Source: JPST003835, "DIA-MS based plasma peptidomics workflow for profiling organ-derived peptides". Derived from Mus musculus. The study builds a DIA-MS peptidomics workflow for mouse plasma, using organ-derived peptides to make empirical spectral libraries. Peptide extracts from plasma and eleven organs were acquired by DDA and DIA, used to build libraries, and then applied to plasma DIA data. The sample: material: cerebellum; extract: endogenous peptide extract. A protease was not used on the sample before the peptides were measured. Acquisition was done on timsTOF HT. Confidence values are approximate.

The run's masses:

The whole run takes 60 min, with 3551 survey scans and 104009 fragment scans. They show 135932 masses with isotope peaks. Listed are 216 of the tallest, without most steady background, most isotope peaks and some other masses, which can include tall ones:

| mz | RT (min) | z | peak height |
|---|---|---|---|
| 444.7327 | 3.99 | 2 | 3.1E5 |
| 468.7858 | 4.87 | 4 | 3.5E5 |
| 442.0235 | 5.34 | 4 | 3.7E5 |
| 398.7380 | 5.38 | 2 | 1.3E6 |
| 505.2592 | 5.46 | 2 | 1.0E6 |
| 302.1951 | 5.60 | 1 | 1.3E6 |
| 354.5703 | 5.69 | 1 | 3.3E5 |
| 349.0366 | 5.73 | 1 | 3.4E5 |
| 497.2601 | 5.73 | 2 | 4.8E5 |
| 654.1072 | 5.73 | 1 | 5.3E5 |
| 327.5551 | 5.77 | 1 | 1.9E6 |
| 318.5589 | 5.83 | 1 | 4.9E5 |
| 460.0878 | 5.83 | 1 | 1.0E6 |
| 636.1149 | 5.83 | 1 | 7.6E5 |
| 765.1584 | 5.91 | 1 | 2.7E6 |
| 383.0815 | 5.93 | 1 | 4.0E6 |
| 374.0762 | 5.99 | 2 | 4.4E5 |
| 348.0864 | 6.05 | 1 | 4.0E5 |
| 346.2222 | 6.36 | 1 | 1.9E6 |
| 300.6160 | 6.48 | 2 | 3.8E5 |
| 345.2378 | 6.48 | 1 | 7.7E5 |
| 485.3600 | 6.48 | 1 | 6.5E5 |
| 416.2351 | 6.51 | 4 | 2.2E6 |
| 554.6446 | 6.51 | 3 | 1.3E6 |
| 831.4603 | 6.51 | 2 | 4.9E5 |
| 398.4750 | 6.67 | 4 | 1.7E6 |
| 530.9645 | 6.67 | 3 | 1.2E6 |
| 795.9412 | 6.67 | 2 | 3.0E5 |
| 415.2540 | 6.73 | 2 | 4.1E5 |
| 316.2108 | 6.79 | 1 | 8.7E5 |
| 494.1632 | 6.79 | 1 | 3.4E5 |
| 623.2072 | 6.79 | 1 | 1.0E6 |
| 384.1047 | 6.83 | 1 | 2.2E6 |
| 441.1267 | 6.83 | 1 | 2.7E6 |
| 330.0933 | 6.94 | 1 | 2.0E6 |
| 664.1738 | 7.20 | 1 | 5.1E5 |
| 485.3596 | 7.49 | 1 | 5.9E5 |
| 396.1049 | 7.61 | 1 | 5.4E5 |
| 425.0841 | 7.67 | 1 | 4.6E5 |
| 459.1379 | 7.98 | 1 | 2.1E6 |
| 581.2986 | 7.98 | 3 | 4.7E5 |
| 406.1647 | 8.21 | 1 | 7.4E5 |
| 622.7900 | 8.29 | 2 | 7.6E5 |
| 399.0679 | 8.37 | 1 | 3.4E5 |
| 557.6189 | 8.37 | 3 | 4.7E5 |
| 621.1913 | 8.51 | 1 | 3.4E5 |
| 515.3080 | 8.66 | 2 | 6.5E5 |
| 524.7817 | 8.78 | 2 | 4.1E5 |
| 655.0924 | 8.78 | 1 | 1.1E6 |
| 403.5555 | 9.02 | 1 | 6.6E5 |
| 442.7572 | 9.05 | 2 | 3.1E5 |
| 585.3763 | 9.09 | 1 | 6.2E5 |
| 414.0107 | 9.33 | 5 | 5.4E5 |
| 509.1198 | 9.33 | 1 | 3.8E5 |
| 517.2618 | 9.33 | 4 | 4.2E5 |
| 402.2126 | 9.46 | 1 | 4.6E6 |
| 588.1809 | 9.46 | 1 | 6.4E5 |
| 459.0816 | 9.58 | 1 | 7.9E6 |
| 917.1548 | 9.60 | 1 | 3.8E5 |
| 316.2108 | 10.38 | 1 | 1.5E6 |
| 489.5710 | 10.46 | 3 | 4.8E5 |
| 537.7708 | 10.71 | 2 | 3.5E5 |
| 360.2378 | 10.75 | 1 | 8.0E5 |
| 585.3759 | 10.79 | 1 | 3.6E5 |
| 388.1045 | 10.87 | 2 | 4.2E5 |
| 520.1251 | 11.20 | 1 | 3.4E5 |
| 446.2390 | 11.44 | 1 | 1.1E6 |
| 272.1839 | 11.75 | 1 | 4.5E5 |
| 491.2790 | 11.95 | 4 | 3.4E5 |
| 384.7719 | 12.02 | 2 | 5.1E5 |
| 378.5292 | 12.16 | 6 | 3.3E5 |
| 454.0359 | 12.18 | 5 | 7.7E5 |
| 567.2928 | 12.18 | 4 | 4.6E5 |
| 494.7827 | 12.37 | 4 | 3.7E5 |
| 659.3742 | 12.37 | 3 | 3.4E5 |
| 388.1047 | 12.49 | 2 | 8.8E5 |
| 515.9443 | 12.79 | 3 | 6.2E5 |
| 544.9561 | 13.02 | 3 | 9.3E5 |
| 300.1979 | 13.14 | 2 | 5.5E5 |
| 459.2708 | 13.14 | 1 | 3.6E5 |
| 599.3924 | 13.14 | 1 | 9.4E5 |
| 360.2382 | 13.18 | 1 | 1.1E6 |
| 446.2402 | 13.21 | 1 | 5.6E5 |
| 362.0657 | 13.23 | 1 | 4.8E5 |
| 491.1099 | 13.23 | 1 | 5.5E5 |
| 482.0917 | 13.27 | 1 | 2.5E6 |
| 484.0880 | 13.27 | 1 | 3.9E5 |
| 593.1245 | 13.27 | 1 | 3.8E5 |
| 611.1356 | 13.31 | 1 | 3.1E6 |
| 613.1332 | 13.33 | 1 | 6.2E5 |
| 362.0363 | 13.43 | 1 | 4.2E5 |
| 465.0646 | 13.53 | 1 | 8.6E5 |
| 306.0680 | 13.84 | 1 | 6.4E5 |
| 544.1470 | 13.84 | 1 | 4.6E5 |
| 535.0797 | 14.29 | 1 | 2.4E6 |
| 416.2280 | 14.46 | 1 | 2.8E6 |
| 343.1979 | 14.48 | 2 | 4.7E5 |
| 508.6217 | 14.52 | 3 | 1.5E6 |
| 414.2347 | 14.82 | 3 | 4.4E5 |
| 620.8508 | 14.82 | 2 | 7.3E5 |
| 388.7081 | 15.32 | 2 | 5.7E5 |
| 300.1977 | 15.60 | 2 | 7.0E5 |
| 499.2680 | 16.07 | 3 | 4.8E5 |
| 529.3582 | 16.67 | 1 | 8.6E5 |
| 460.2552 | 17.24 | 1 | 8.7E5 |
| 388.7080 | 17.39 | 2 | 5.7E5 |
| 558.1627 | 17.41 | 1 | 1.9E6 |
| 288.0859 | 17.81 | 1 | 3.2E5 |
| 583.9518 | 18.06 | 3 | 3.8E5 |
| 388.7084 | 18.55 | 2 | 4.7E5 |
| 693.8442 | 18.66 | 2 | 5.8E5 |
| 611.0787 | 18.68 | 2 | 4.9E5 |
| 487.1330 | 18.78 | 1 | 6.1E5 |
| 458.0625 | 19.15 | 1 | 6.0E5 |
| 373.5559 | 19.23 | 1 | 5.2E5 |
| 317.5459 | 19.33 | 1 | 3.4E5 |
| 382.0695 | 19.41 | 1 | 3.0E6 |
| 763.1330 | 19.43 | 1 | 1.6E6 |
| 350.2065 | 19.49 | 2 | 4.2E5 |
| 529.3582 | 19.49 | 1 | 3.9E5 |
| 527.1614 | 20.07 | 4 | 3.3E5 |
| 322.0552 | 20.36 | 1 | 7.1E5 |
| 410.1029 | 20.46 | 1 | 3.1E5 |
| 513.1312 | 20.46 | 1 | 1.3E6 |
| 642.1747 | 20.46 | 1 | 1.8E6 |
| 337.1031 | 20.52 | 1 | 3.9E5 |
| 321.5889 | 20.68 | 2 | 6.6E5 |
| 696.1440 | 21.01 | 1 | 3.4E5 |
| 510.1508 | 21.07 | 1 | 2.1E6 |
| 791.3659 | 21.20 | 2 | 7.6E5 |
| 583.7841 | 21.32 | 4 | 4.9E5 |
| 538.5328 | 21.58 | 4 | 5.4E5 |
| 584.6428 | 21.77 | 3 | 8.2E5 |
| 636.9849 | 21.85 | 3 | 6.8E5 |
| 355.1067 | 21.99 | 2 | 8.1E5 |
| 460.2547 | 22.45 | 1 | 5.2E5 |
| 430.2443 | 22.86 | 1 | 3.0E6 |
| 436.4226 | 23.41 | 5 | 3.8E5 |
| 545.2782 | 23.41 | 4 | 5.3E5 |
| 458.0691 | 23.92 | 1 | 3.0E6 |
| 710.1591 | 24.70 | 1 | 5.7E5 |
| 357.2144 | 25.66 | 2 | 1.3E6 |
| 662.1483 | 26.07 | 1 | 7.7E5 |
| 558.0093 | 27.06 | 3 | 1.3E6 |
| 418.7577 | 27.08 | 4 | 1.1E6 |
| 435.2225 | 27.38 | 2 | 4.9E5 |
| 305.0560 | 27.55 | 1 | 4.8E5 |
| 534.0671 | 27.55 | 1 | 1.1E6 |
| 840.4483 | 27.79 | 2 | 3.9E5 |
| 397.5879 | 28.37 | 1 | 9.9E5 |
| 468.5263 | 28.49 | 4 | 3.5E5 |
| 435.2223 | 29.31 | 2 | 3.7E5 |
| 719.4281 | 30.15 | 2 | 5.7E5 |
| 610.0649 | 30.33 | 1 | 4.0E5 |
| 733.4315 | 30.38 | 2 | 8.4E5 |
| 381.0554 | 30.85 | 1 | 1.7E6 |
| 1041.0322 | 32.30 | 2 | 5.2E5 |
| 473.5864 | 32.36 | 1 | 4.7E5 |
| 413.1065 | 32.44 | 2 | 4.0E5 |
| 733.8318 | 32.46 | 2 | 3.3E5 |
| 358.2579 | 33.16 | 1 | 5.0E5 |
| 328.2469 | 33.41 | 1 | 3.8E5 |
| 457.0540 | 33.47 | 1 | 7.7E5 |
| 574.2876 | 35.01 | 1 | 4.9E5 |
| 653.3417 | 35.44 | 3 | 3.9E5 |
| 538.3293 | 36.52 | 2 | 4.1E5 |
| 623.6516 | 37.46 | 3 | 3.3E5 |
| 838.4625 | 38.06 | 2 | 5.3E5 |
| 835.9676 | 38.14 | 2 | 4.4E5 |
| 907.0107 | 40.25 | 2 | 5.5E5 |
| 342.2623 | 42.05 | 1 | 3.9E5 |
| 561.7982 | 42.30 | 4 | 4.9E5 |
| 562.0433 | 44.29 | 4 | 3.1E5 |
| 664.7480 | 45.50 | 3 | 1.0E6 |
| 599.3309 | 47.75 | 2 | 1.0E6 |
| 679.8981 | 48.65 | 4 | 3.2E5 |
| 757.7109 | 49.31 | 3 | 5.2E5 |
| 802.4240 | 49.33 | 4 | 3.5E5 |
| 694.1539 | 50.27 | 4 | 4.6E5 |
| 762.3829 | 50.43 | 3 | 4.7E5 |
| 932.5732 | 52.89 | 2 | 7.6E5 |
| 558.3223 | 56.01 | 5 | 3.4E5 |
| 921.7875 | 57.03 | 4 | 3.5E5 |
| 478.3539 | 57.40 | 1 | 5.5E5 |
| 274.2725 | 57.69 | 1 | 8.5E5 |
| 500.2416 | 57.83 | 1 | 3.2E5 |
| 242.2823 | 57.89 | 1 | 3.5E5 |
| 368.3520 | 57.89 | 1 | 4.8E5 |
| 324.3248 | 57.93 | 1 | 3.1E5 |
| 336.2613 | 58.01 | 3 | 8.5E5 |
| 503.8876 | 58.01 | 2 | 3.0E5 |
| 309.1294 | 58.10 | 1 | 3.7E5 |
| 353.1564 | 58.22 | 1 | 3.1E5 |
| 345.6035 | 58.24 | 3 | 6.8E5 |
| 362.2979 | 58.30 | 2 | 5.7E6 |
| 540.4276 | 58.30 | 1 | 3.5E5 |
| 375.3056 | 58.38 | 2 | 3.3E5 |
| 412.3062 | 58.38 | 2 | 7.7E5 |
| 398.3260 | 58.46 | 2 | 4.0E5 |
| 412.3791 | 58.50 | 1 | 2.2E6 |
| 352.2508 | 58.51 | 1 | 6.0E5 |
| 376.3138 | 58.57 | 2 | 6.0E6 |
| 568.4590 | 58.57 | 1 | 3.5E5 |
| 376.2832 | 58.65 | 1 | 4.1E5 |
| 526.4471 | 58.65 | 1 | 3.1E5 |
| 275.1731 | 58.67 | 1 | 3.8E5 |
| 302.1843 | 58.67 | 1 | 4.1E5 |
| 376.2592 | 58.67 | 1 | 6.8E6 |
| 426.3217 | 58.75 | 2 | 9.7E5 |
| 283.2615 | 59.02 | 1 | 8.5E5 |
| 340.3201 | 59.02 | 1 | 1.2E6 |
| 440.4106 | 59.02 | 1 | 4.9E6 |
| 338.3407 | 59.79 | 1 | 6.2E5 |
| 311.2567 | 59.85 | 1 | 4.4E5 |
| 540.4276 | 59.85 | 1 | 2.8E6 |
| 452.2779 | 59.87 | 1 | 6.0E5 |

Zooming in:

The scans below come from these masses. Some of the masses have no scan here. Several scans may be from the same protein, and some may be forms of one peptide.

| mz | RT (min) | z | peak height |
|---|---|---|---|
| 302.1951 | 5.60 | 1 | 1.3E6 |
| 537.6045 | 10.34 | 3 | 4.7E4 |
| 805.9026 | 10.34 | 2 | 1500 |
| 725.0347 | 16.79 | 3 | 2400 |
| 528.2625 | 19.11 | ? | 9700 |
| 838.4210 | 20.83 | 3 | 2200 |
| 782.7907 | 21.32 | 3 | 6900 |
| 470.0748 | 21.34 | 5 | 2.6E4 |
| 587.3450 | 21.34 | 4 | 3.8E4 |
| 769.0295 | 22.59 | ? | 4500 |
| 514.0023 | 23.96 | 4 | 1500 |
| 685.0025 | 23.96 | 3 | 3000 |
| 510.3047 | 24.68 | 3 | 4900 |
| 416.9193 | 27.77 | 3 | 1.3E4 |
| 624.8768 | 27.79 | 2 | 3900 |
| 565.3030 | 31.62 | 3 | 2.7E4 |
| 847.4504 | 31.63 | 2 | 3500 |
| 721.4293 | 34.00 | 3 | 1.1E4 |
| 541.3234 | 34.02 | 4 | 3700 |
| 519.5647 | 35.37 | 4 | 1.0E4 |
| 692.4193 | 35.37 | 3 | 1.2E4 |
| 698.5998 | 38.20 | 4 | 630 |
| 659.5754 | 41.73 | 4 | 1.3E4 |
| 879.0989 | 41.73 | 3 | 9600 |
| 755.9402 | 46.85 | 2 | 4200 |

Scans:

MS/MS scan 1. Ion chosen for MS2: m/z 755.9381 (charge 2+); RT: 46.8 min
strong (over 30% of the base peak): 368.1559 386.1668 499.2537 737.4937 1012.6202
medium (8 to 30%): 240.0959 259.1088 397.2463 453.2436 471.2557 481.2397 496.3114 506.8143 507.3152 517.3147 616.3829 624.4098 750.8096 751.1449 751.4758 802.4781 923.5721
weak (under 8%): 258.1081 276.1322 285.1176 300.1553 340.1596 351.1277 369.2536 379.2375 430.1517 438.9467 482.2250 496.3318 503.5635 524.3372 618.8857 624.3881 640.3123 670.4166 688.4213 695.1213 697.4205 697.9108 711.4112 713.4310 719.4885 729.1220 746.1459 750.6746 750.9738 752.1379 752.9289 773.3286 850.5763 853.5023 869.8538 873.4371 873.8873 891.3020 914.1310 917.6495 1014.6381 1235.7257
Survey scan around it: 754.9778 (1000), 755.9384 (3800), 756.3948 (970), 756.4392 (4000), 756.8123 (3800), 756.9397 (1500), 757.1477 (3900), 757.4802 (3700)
Rank 1: EQQIPLSVVKLWA (99%)
Protein: Voltage-dependent calcium channel subunit alpha-2/delta-3 (Cacna2d3, Q9Z1L5)
Assigned peaks: b2-H2O 240.0959 | b2 258.1081 | y2 276.1322 | b3-H2O 368.1559 | b3 386.1668 | int. PLSV 397.2463 | a4 471.2557 | b4-H2O 481.2397 | b4-NH3 482.2250 | int. PLSVV 496.3114 | b4 499.2537 | y9²⁺ 506.8143 | y9²⁺ M+1 507.3152 | y4 517.3147 | y5 616.3829 | int. PLSVVK 624.4098 | b12²⁺ 711.4112 | y7 802.4781 | y9 1012.6202 | b11 1235.7257

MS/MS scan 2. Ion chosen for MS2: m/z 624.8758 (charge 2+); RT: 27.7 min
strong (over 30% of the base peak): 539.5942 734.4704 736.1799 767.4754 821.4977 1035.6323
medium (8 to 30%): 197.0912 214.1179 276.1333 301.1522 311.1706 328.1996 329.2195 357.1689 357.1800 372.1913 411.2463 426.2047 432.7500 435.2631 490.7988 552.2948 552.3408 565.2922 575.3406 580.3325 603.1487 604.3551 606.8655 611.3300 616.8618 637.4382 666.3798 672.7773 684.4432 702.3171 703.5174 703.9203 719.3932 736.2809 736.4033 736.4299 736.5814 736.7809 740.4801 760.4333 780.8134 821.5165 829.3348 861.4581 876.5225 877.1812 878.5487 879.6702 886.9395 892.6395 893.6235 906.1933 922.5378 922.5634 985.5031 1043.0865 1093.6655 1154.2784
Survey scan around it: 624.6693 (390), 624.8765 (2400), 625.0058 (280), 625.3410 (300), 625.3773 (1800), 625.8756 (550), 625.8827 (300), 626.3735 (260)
Rank 1: VNITSPVRLIH (99%)
Protein: Hepatic and glial cell adhesion molecule (Hepacam, Q640R3)
Assigned peaks: b2-NH3 197.0912 | b2 214.1179 | y7²⁺ 411.2463 | b9²⁺ 490.7988 | y10²⁺ 575.3406 | y6 734.4704 | y7 821.4977 | y8 922.5378 | y9 1035.6323 | b10 1093.6655

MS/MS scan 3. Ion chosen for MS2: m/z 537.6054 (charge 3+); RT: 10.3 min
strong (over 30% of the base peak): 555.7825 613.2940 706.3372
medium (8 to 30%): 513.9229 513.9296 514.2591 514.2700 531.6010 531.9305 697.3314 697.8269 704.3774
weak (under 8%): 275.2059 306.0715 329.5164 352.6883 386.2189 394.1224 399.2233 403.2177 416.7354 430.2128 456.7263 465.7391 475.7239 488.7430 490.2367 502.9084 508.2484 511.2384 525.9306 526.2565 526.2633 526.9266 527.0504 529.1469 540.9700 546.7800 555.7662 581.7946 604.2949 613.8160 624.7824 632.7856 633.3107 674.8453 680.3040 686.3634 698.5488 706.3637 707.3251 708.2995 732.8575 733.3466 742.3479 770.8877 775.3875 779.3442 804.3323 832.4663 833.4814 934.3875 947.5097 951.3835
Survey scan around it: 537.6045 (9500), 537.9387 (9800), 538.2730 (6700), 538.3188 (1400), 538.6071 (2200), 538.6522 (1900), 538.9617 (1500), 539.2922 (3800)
Rank 1: AKWDYDKNEWKK (99%)
Protein: Cytochrome c oxidase subunit 4 isoform 1, mitochondrial (Cox4i1, P19783)
Assigned peaks: y2 275.2059 | y5²⁺ 352.6883 | b3 386.2189 | int. DYD 394.1224 | y6²⁺ 416.7354 | y7-NH3²⁺ 465.7391 | b8²⁺ 511.2384 | y11³⁺ 513.9229 | y11³⁺ M+1 514.2591 | parent-H2O³⁺ 531.6010 | parent-NH3³⁺ 531.9305 | y8-H2O²⁺ 546.7800 | y8²⁺ 555.7825 | y9-H2O²⁺ 604.2949 | y9²⁺ 613.2940 | y5-H2O 686.3634 | y10-H2O²⁺ 697.3314 | y10-NH3²⁺ 697.8269 | y5 704.3774 | y10²⁺ 706.3372 | b11²⁺ 732.8575 | b6 779.3442 | y6 832.4663 | y7 947.5097

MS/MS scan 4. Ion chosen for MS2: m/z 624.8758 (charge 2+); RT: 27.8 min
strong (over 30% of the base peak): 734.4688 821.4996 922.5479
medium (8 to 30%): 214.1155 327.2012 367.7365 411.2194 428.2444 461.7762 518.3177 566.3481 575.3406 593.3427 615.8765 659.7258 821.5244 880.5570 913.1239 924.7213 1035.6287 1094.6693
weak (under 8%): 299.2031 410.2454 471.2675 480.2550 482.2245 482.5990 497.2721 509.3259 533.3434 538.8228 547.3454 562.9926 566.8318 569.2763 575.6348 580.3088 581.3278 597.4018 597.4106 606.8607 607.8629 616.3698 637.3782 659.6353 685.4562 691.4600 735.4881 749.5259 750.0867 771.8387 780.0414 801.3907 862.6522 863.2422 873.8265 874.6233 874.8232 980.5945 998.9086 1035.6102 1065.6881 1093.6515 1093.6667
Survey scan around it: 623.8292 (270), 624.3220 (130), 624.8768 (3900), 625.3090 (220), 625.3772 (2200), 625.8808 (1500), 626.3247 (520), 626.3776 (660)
The same precursor as scan 2 and at about the same time. Recurring here: that scan's b2, b10, y6, y7, y8, y9 and y10²⁺.
Rank 1: VNITSPVRLIH (99%)
Protein: Hepatic and glial cell adhesion molecule (Hepacam, Q640R3)
Assigned peaks: b2 214.1155 | a3 299.2031 | b3 327.2012 | y6²⁺ 367.7365 | b4-H2O 410.2454 | b4-NH3 411.2194 | b4 428.2444 | y8²⁺ 461.7762 | b5-H2O 497.2721 | y9²⁺ 518.3177 | b10-NH3²⁺ 538.8228 | b10²⁺ 547.3454 | y10-NH3²⁺ 566.8318 | y10²⁺ 575.3406 | parent-H2O²⁺ 615.8765 | parent-NH3²⁺ 616.3698 | y6 734.4688 | y7 821.4996 | y8 922.5479 | b9 980.5945 | y9 1035.6287 | b10 1093.6667

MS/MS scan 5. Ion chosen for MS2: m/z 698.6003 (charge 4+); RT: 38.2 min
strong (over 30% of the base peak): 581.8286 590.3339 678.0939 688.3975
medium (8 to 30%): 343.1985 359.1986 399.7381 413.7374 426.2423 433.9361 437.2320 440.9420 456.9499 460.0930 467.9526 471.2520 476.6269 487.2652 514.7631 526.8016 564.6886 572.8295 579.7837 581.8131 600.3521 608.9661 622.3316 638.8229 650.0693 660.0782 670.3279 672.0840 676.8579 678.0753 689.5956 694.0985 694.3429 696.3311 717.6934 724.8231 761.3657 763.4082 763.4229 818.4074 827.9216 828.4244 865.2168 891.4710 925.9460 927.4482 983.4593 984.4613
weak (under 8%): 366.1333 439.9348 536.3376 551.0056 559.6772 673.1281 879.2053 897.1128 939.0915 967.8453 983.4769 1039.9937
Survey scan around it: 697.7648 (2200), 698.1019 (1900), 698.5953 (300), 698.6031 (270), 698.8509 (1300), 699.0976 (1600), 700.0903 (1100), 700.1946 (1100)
Rank 1: RNKAGWLDSELNMFTHQYLQPSR (99%)
Protein: Mitofusin-2 (Mfn2, Q80U63)
Assigned peaks: y3 359.1986 | b7²⁺ 413.7374 | y7-H2O²⁺ 437.2320 | b8²⁺ 471.2520 | y4 487.2652 | b9²⁺ 514.7631 | y5 600.3521 | y10²⁺ 638.8229 | parent-H2O⁴⁺ 694.0985 | parent-NH3⁴⁺ 694.3429 | y12²⁺ 761.3657 | y6 763.4082 | y7 891.4710 | y15²⁺ 925.9460 | y16²⁺ 983.4593 | y17²⁺ 1039.9937

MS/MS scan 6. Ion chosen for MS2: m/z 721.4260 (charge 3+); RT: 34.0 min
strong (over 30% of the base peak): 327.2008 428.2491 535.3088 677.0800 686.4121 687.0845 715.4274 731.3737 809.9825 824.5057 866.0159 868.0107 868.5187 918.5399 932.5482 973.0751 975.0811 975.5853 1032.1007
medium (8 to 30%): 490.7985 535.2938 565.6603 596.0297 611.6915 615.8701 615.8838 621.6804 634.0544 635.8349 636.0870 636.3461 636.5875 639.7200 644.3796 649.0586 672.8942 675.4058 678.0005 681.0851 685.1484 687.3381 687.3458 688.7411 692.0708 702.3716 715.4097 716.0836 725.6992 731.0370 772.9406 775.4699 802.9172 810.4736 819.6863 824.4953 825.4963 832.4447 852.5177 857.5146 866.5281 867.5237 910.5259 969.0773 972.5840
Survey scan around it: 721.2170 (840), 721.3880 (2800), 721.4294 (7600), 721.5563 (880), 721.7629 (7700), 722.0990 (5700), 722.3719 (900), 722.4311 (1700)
Compared with scan 2, this peptide measures about 913.52 Da heavier. The peaks in common include that scan's b9²⁺. Moved by the same mass, divided by the ion's charge: that scan's y7²⁺ to 868.0107 (y17²⁺ here), y10²⁺ to 1032.1007 (y20²⁺ here).
Rank 1: VNITSPVRLIHGTVGKSALLS (99%)
Protein: Hepatic and glial cell adhesion molecule (Hepacam, Q640R3)
Assigned peaks: b3 327.2008 | b4 428.2491 | b9²⁺ 490.7985 | y11²⁺ 535.3088 | b11²⁺ 615.8701 | b12²⁺ 644.3796 | y7 675.4058 | parent-H2O³⁺ 715.4274 | b15²⁺ 772.9406 | y16²⁺ 824.4953 | y9-H2O 857.5146 | y17²⁺ 868.0107 | y17²⁺ M+1 868.5187 | y18²⁺ 918.5399 | y10 932.5482 | b19²⁺ 972.5840 | y19²⁺ 975.0811 | y19²⁺ M+1 975.5853 | y20²⁺ 1032.1007

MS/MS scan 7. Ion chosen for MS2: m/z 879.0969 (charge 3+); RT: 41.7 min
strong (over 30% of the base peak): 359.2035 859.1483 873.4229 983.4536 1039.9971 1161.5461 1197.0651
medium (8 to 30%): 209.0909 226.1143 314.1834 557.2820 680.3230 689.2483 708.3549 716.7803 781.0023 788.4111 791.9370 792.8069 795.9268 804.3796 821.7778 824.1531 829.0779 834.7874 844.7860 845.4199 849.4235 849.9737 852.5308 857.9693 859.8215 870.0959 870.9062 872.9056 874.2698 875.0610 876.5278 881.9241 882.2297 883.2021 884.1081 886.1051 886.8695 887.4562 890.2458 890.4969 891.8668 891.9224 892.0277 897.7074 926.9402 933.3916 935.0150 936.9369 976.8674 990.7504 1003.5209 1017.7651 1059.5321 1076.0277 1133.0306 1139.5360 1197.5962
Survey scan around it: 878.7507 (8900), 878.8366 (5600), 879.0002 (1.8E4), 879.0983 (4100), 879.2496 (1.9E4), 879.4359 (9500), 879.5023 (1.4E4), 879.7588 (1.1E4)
Compared with scan 5, this peptide measures about 156.10 Da lighter. The peaks in common include scan 5's y3, y16²⁺ and y17²⁺.
Rank 1: NKAGWLDSELNMFTHQYLQPSR (90%)
Protein: Mitofusin-2 (Mfn2, Q80U63)
Assigned peaks: b2-NH3 226.1143 | b3 314.1834 | y3 359.2035 | b5 557.2820 | b12²⁺ 680.3230 | b14²⁺ 804.3796 | b15²⁺ 872.9056 | parent-NH3³⁺ 873.4229 | b16²⁺ 936.9369 | y16²⁺ 983.4536 | y17²⁺ 1039.9971 | y18²⁺ 1133.0306 | y19²⁺ 1161.5461 | y20²⁺ 1197.0651

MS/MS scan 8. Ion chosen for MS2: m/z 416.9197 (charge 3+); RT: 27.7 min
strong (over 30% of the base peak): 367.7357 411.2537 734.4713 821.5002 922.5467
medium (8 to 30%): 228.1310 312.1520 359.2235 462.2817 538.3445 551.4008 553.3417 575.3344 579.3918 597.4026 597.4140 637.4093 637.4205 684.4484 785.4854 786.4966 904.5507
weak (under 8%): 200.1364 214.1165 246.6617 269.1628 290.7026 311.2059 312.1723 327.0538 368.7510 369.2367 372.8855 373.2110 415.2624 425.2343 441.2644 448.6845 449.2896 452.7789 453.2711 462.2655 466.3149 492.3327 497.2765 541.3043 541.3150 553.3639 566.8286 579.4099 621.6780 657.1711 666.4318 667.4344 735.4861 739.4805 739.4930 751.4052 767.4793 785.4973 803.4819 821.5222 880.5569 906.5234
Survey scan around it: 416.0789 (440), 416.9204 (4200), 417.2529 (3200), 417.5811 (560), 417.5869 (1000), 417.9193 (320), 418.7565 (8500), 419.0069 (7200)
Same neutral mass as scan 2, in a different charge state and at about the same time. The peaks in common include scan 2's b2, y6, y7, y7²⁺, y8 and y10²⁺.
Rank 1: VNITSPVRLIH (99%)
Protein: Hepatic and glial cell adhesion molecule (Hepacam, Q640R3)
Assigned peaks: b2 214.1165 | y2 269.1628 | y6-NH3²⁺ 359.2235 | y6²⁺ 367.7357 | y7²⁺ 411.2537 | y8-H2O²⁺ 452.7789 | y8-NH3²⁺ 453.2711 | int. PVRL 466.3149 | b5-H2O 497.2765 | y4 538.3445 | y10-NH3²⁺ 566.8286 | y10²⁺ 575.3344 | y5 637.4093 | y6 734.4713 | y7-H2O 803.4819 | y7 821.5002 | y8-H2O 904.5507 | y8 922.5467

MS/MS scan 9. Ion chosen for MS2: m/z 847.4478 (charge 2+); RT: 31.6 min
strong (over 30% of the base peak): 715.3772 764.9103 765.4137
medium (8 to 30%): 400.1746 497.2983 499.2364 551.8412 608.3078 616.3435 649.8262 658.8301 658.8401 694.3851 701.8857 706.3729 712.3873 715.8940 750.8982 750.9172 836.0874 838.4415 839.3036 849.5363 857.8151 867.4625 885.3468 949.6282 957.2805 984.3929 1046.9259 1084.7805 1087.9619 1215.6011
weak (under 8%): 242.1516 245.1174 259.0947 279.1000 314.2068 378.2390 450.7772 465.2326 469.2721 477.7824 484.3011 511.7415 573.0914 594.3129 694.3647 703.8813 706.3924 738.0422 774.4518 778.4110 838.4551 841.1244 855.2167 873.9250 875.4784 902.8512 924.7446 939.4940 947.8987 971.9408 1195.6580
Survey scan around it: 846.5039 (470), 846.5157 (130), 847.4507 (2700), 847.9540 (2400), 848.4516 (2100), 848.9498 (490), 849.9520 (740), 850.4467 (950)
Rank 1: [Acetyl]-VEEVQKHSVHTLVF (99%)
Protein: Pleiotropic regulator 1 (Plrg1, Q922V4)
Assigned peaks: int. TLV 314.2068 | y3 378.2390 | b3 400.1746 | b4 499.2364 | b10²⁺ 608.3078 | y5 616.3435 | b11-H2O²⁺ 649.8262 | b11²⁺ 658.8301 | y12-NH3²⁺ 703.8813 | b12-H2O²⁺ 706.3729 | y12²⁺ 712.3873 | b12²⁺ 715.3772 | b13²⁺ 764.9103 | b13²⁺ M+1 765.4137 | parent-H2O²⁺ 838.4415 | y8 939.4940 | y10 1195.6580 | b10 1215.6011

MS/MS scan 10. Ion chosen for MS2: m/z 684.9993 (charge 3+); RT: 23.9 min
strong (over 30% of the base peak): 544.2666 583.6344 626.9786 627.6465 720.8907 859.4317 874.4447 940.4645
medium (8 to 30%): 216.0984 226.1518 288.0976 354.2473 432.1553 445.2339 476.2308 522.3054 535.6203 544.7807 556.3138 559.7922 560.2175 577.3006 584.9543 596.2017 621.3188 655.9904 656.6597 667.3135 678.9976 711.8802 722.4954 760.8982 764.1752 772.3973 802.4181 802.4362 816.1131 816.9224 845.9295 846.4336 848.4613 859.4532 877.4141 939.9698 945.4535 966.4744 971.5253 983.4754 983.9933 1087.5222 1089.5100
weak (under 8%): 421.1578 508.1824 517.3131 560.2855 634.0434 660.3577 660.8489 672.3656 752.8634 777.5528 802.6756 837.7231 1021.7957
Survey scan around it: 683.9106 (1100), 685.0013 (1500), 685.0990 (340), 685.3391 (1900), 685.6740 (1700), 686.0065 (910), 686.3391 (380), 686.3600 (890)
Rank 1: SSMGSYPKKPMSSYLRFS (99%)
Protein: Transcription factor A, mitochondrial (Tfam, P40630)
Assigned peaks: b3-H2O 288.0976 | int. PKK 354.2473 | b5-H2O 432.1553 | int. YPKK 517.3131 | y4 522.3054 | y9²⁺ 544.2666 | y16³⁺ 626.9786 | y17³⁺ 655.9904 | y11²⁺ 672.3656 | parent-H2O³⁺ 678.9976 | y12-H2O²⁺ 711.8802 | y12²⁺ 720.8907 | y6 772.3973 | y13²⁺ 802.4181 | y14²⁺ 845.9295 | y14²⁺ M+1 846.4336 | y7 859.4317 | y15²⁺ 874.4447 | y16²⁺ 939.9698 | b9 966.4744 | y17²⁺ 983.4754 | y9 1087.5222

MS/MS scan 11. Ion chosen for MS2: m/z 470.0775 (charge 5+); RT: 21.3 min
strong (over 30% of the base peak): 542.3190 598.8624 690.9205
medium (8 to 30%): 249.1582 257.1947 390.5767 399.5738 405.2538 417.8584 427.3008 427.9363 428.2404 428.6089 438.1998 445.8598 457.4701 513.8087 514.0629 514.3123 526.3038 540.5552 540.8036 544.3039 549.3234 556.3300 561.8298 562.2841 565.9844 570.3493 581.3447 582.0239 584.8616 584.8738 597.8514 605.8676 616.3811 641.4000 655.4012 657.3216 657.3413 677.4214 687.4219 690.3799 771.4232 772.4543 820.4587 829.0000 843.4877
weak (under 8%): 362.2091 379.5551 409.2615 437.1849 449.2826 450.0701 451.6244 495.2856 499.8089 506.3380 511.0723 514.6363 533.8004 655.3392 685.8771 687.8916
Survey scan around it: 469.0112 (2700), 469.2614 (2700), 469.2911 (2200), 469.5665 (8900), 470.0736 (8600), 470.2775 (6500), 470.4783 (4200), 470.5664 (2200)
Rank 1: GIKKKGERADLIAYLKKATNE (90%)
Protein: Cytochrome c, somatic (Cycs, P62897)
Assigned peaks: b11³⁺ 399.5738 | b4 427.3008 | b8²⁺ 449.2826 | b10-NH3²⁺ 533.8004 | b10²⁺ 542.3190 | y5 562.2841 | b11²⁺ 598.8624 | b12²⁺ 655.4012 | y6 690.3799 | b13²⁺ 690.9205 | b14²⁺ 772.4543 | b15²⁺ 829.0000

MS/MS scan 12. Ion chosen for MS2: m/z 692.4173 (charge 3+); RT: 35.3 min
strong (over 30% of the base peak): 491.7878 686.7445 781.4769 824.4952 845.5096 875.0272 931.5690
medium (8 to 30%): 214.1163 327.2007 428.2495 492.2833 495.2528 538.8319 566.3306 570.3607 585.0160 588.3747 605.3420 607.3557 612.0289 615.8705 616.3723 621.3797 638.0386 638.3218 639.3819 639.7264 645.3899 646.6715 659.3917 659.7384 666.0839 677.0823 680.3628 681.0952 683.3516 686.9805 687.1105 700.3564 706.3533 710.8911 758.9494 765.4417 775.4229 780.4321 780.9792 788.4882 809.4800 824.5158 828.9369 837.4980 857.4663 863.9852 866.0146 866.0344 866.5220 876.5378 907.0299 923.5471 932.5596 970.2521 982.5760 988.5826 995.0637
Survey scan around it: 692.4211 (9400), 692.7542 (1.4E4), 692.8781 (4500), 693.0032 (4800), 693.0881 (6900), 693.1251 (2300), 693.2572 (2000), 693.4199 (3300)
Compared with scan 6, this peptide measures about 87.03 Da lighter. Recurring here: scan 6's b3, b4 and b11²⁺. Moved by the same mass, divided by the ion's charge: that scan's y7 to 588.3747 (y6 here), y10 to 845.5096 (y9 here), y11²⁺ to 491.7878 (y10²⁺ here), y16²⁺ to 780.9792 (y15²⁺ here), y17²⁺ to 824.4952 (y16²⁺ here).
Rank 1: VNITSPVRLIHGTVGKSALL (90%)
Protein: Hepatic and glial cell adhesion molecule (Hepacam, Q640R3)
Assigned peaks: b2 214.1163 | b3 327.2007 | b4 428.2495 | y10²⁺ 491.7878 | b10-NH3²⁺ 538.8319 | y6-H2O 570.3607 | y6 588.3747 | b11-NH3²⁺ 607.3557 | b11²⁺ 615.8705 | b11²⁺ M+1 616.3723 | y18³⁺ 621.3797 | y19³⁺ 659.3917 | parent-NH3³⁺ 686.7445 | y15²⁺ 780.9792 | y15²⁺ M+1 781.4769 | y8 788.4882 | y16²⁺ 824.4952 | y9 845.5096 | y17-H2O²⁺ 866.0146 | y17-NH3²⁺ 866.5220 | y17²⁺ 875.0272 | b18-H2O²⁺ 907.0299 | y18²⁺ 931.5690 | y10 982.5760 | y19²⁺ 988.5826

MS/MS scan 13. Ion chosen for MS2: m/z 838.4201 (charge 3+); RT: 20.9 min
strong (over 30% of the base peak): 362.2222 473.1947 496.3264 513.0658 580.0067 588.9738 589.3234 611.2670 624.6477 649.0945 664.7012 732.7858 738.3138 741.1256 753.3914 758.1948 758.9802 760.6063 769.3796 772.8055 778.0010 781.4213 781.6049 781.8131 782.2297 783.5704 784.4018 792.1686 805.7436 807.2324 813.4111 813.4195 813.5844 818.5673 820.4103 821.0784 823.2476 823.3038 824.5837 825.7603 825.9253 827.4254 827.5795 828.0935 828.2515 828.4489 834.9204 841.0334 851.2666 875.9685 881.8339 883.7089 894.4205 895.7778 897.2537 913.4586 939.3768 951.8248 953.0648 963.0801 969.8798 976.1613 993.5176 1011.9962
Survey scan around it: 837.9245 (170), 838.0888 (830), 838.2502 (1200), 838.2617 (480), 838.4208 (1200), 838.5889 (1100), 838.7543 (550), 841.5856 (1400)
Rank 1: no peptide assigned

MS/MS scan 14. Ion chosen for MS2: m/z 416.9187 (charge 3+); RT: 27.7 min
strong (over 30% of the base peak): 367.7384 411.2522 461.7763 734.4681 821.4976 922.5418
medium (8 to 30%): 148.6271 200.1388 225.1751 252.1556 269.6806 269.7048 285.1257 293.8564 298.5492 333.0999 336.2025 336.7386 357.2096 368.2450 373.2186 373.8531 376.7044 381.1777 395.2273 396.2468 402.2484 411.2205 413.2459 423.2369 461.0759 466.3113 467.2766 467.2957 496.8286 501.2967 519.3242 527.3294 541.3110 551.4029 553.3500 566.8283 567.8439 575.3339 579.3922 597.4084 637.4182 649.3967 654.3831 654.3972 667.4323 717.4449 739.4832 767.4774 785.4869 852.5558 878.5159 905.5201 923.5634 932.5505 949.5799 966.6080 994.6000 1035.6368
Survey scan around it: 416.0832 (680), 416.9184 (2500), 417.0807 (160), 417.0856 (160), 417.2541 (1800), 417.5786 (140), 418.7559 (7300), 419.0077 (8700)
The same neutral mass as scan 2, in a different charge state and at about the same time. Recurring here: that scan's y6, y7, y7²⁺, y8, y9 and y10²⁺.
Rank 1: VNITSPVRLIH (99%)
Protein: Hepatic and glial cell adhesion molecule (Hepacam, Q640R3)
Assigned peaks: y4²⁺ 269.6806 | y6²⁺ 367.7384 | y7-H2O²⁺ 402.2484 | b4-NH3 411.2205 | y7²⁺ 411.2522 | y8²⁺ 461.7763 | int. PVRL 466.3113 | y10-NH3²⁺ 566.8283 | y10²⁺ 575.3339 | y5 637.4182 | y6-NH3 717.4449 | y6 734.4681 | y7 821.4976 | y8-NH3 905.5201 | y8 922.5418 | y9 1035.6368

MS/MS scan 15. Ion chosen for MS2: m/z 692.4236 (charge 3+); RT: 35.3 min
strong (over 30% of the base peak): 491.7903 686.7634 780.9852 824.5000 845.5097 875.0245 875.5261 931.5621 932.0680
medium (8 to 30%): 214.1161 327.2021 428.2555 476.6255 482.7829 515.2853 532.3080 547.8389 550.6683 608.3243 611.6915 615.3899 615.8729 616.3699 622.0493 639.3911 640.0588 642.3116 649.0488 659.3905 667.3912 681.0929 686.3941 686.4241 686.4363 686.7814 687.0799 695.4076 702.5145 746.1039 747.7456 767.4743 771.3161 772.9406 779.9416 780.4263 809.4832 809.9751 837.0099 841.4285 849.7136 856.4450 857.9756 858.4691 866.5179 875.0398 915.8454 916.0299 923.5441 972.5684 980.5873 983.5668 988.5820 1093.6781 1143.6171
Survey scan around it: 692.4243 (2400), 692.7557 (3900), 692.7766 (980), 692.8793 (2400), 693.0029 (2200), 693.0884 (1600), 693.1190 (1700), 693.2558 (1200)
The same precursor as scan 12 and at about the same time. The peaks in common include scan 12's y9, y10²⁺, y15²⁺, y16²⁺, y17²⁺, y18²⁺, y19²⁺ and y19³⁺.
Rank 1: VNITSPVRLIHGTVGKSALL (90%)
Protein: Hepatic and glial cell adhesion molecule (Hepacam, Q640R3)
Assigned peaks: b2 214.1161 | b3 327.2021 | b4 428.2555 | y10-H2O²⁺ 482.7829 | y10²⁺ 491.7903 | b5 515.2853 | b11²⁺ 615.8729 | b11²⁺ M+1 616.3699 | y19³⁺ 659.3905 | b13-NH3²⁺ 686.3941 | parent-H2O³⁺ 686.4241 | b15²⁺ 772.9406 | y15²⁺ 780.9852 | y16²⁺ 824.5000 | b16²⁺ 837.0099 | y9 845.5097 | y17-NH3²⁺ 866.5179 | y17²⁺ 875.0245 | b18²⁺ 916.0299 | y18²⁺ 931.5621 | y18²⁺ M+1 932.0680 | b19²⁺ 972.5684 | b9 980.5873 | y19²⁺ 988.5820 | b10 1093.6781

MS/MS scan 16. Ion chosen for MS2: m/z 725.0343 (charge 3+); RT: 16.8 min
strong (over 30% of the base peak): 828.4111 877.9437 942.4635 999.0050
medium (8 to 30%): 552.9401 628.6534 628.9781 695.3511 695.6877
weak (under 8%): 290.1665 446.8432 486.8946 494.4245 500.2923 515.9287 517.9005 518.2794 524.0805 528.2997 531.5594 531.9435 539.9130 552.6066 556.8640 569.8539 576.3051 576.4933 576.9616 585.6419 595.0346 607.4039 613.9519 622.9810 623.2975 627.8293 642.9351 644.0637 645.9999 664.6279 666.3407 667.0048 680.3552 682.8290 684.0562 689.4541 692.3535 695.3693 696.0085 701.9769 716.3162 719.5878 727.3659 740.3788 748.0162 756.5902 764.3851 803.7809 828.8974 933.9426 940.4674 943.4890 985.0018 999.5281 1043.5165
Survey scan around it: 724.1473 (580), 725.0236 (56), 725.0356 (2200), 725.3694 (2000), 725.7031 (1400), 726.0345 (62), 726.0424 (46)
Rank 1: TAGVQRIREQDESGQVEISA (90%)
Protein: Hepatic and glial cell adhesion molecule (Hepacam, Q640R3)
Assigned peaks: y3 290.1665 | y5 518.2794 | b11²⁺ 627.8293 | b12²⁺ 692.3535 | b13-NH3²⁺ 727.3659 | b14²⁺ 764.3851 | b15²⁺ 828.4111 | b16²⁺ 877.9437 | b17-NH3²⁺ 933.9426 | b17²⁺ 942.4635 | b18²⁺ 999.0050

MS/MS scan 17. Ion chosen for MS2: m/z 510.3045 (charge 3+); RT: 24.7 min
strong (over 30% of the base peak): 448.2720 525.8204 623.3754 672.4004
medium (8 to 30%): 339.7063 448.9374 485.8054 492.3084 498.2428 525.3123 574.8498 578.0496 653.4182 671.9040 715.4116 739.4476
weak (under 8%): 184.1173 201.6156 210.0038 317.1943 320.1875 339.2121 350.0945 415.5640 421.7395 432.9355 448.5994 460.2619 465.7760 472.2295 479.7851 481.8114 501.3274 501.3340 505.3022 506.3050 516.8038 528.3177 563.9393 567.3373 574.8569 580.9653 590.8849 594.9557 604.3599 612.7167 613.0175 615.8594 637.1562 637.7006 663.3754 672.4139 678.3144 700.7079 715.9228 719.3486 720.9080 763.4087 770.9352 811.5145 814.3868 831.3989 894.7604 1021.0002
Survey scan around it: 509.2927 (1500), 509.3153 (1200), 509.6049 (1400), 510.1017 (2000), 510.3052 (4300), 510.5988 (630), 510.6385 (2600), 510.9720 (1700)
Rank 1: VSPPVPGRSPGLPIR (99%)
Protein: Hepatic and glial cell adhesion molecule (Hepacam, Q640R3)
Assigned peaks: y8²⁺ 448.2720 | y10-NH3²⁺ 516.8038 | y10²⁺ 525.3123 | y11²⁺ 574.8498 | int. PPVPGR 604.3599 | y12²⁺ 623.3754 | y13-NH3²⁺ 663.3754 | y13²⁺ 671.9040 | y13²⁺ M+1 672.4004 | y14²⁺ 715.4116 | y7 739.4476

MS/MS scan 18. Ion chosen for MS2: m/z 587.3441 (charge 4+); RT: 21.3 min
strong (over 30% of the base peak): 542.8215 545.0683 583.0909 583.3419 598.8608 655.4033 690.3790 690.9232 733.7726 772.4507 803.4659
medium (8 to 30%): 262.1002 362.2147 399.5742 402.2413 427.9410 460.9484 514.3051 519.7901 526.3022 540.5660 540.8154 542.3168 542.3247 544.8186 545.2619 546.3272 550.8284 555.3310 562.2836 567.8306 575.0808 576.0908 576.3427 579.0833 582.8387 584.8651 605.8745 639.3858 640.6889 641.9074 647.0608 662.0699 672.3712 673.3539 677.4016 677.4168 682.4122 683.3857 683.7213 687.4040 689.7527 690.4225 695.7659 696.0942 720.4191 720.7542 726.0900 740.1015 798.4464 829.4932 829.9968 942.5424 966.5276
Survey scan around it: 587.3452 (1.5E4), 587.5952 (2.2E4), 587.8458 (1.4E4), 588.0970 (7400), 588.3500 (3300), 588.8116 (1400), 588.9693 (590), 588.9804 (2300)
Same neutral mass as scan 11, at another charge and at about the same time. Shared peaks include scan 11's b10²⁺, b11²⁺, b11³⁺, b12²⁺, b13²⁺, b14²⁺, y5 and y6.
Rank 1: GIKKKGERADLIAYLKKATNE (99%)
Protein: Cytochrome c, somatic (Cycs, P62897)
Assigned peaks: y2 262.1002 | b11³⁺ 399.5742 | y7²⁺ 402.2413 | b13³⁺ 460.9484 | b10²⁺ 542.3168 | b10²⁺ M+1 542.8215 | y19⁴⁺ 544.8186 | y19⁴⁺ M+1 545.0683 | y5-NH3 545.2619 | y5 562.2836 | parent-H2O⁴⁺ 582.8387 | parent-NH3⁴⁺ 583.0909 | parent-NH3⁴⁺ M+1 583.3419 | b11²⁺ 598.8608 | y17³⁺ 640.6889 | b12²⁺ 655.4033 | b18³⁺ 662.0699 | y6-H2O 672.3712 | y6-NH3 673.3539 | b13-NH3²⁺ 682.4122 | y18³⁺ 683.3857 | y18³⁺ M+1 683.7213 | y6 690.3790 | b13²⁺ 690.9232 | b19³⁺ 695.7659 | b19³⁺ M+1 696.0942 | y19³⁺ 726.0900 | b20³⁺ 733.7726 | b14²⁺ 772.4507 | y7 803.4659 | y8 966.5276

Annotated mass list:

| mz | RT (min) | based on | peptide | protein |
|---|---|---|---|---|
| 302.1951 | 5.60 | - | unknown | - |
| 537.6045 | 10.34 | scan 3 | AKWDYDKNEWKK | Cox4i1 |
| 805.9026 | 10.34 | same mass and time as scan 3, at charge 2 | AKWDYDKNEWKK | Cox4i1 |
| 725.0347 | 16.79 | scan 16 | TAGVQRIREQDESGQVEISA | Hepacam |
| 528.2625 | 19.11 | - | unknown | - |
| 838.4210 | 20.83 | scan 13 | unknown | - |
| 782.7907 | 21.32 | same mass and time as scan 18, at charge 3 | GIKKKGERADLIAYLKKATNE | Cycs |
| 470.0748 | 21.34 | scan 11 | GIKKKGERADLIAYLKKATNE | Cycs |
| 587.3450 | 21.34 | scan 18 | GIKKKGERADLIAYLKKATNE | Cycs |
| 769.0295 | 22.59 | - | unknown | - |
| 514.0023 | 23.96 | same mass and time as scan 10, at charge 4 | SSMGSYPKKPMSSYLRFS | Tfam |
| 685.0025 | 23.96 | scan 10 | SSMGSYPKKPMSSYLRFS | Tfam |
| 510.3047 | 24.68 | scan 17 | VSPPVPGRSPGLPIR | Hepacam |
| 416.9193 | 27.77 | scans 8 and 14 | VNITSPVRLIH | Hepacam |
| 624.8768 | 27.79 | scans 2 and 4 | VNITSPVRLIH | Hepacam |
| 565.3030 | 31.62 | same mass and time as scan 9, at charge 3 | [Acetyl]-VEEVQKHSVHTLVF | Plrg1 |
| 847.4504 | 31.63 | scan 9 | [Acetyl]-VEEVQKHSVHTLVF | Plrg1 |
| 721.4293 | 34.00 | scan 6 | VNITSPVRLIHGTVGKSALLS | Hepacam |
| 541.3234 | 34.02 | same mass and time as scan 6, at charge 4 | VNITSPVRLIHGTVGKSALLS | Hepacam |
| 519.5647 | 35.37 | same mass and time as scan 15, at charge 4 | VNITSPVRLIHGTVGKSALL | Hepacam |
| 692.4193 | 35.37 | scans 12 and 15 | VNITSPVRLIHGTVGKSALL | Hepacam |
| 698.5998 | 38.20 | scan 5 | RNKAGWLDSELNMFTHQYLQPSR | Mfn2 |
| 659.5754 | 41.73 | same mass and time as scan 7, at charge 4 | NKAGWLDSELNMFTHQYLQPSR | Mfn2 |
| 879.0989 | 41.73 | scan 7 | NKAGWLDSELNMFTHQYLQPSR | Mfn2 |
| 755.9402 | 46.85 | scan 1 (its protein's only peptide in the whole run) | EQQIPLSVVKLWA | Cacna2d3 (rests on one peptide) |

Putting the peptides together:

- Scans 2, 4, 6, 8, 12, 14, 15, 16 and 17: 5 peptides of Hepatic and glial cell adhesion molecule (Hepacam, Q640R3). These scans cover residues 34-54, 344-358 and 399-418 of its 418 residues.
- Scans 5 and 7: 2 peptides of Mitofusin-2 (Mfn2, Q80U63). These scans cover residues 735-757 of its 757 residues.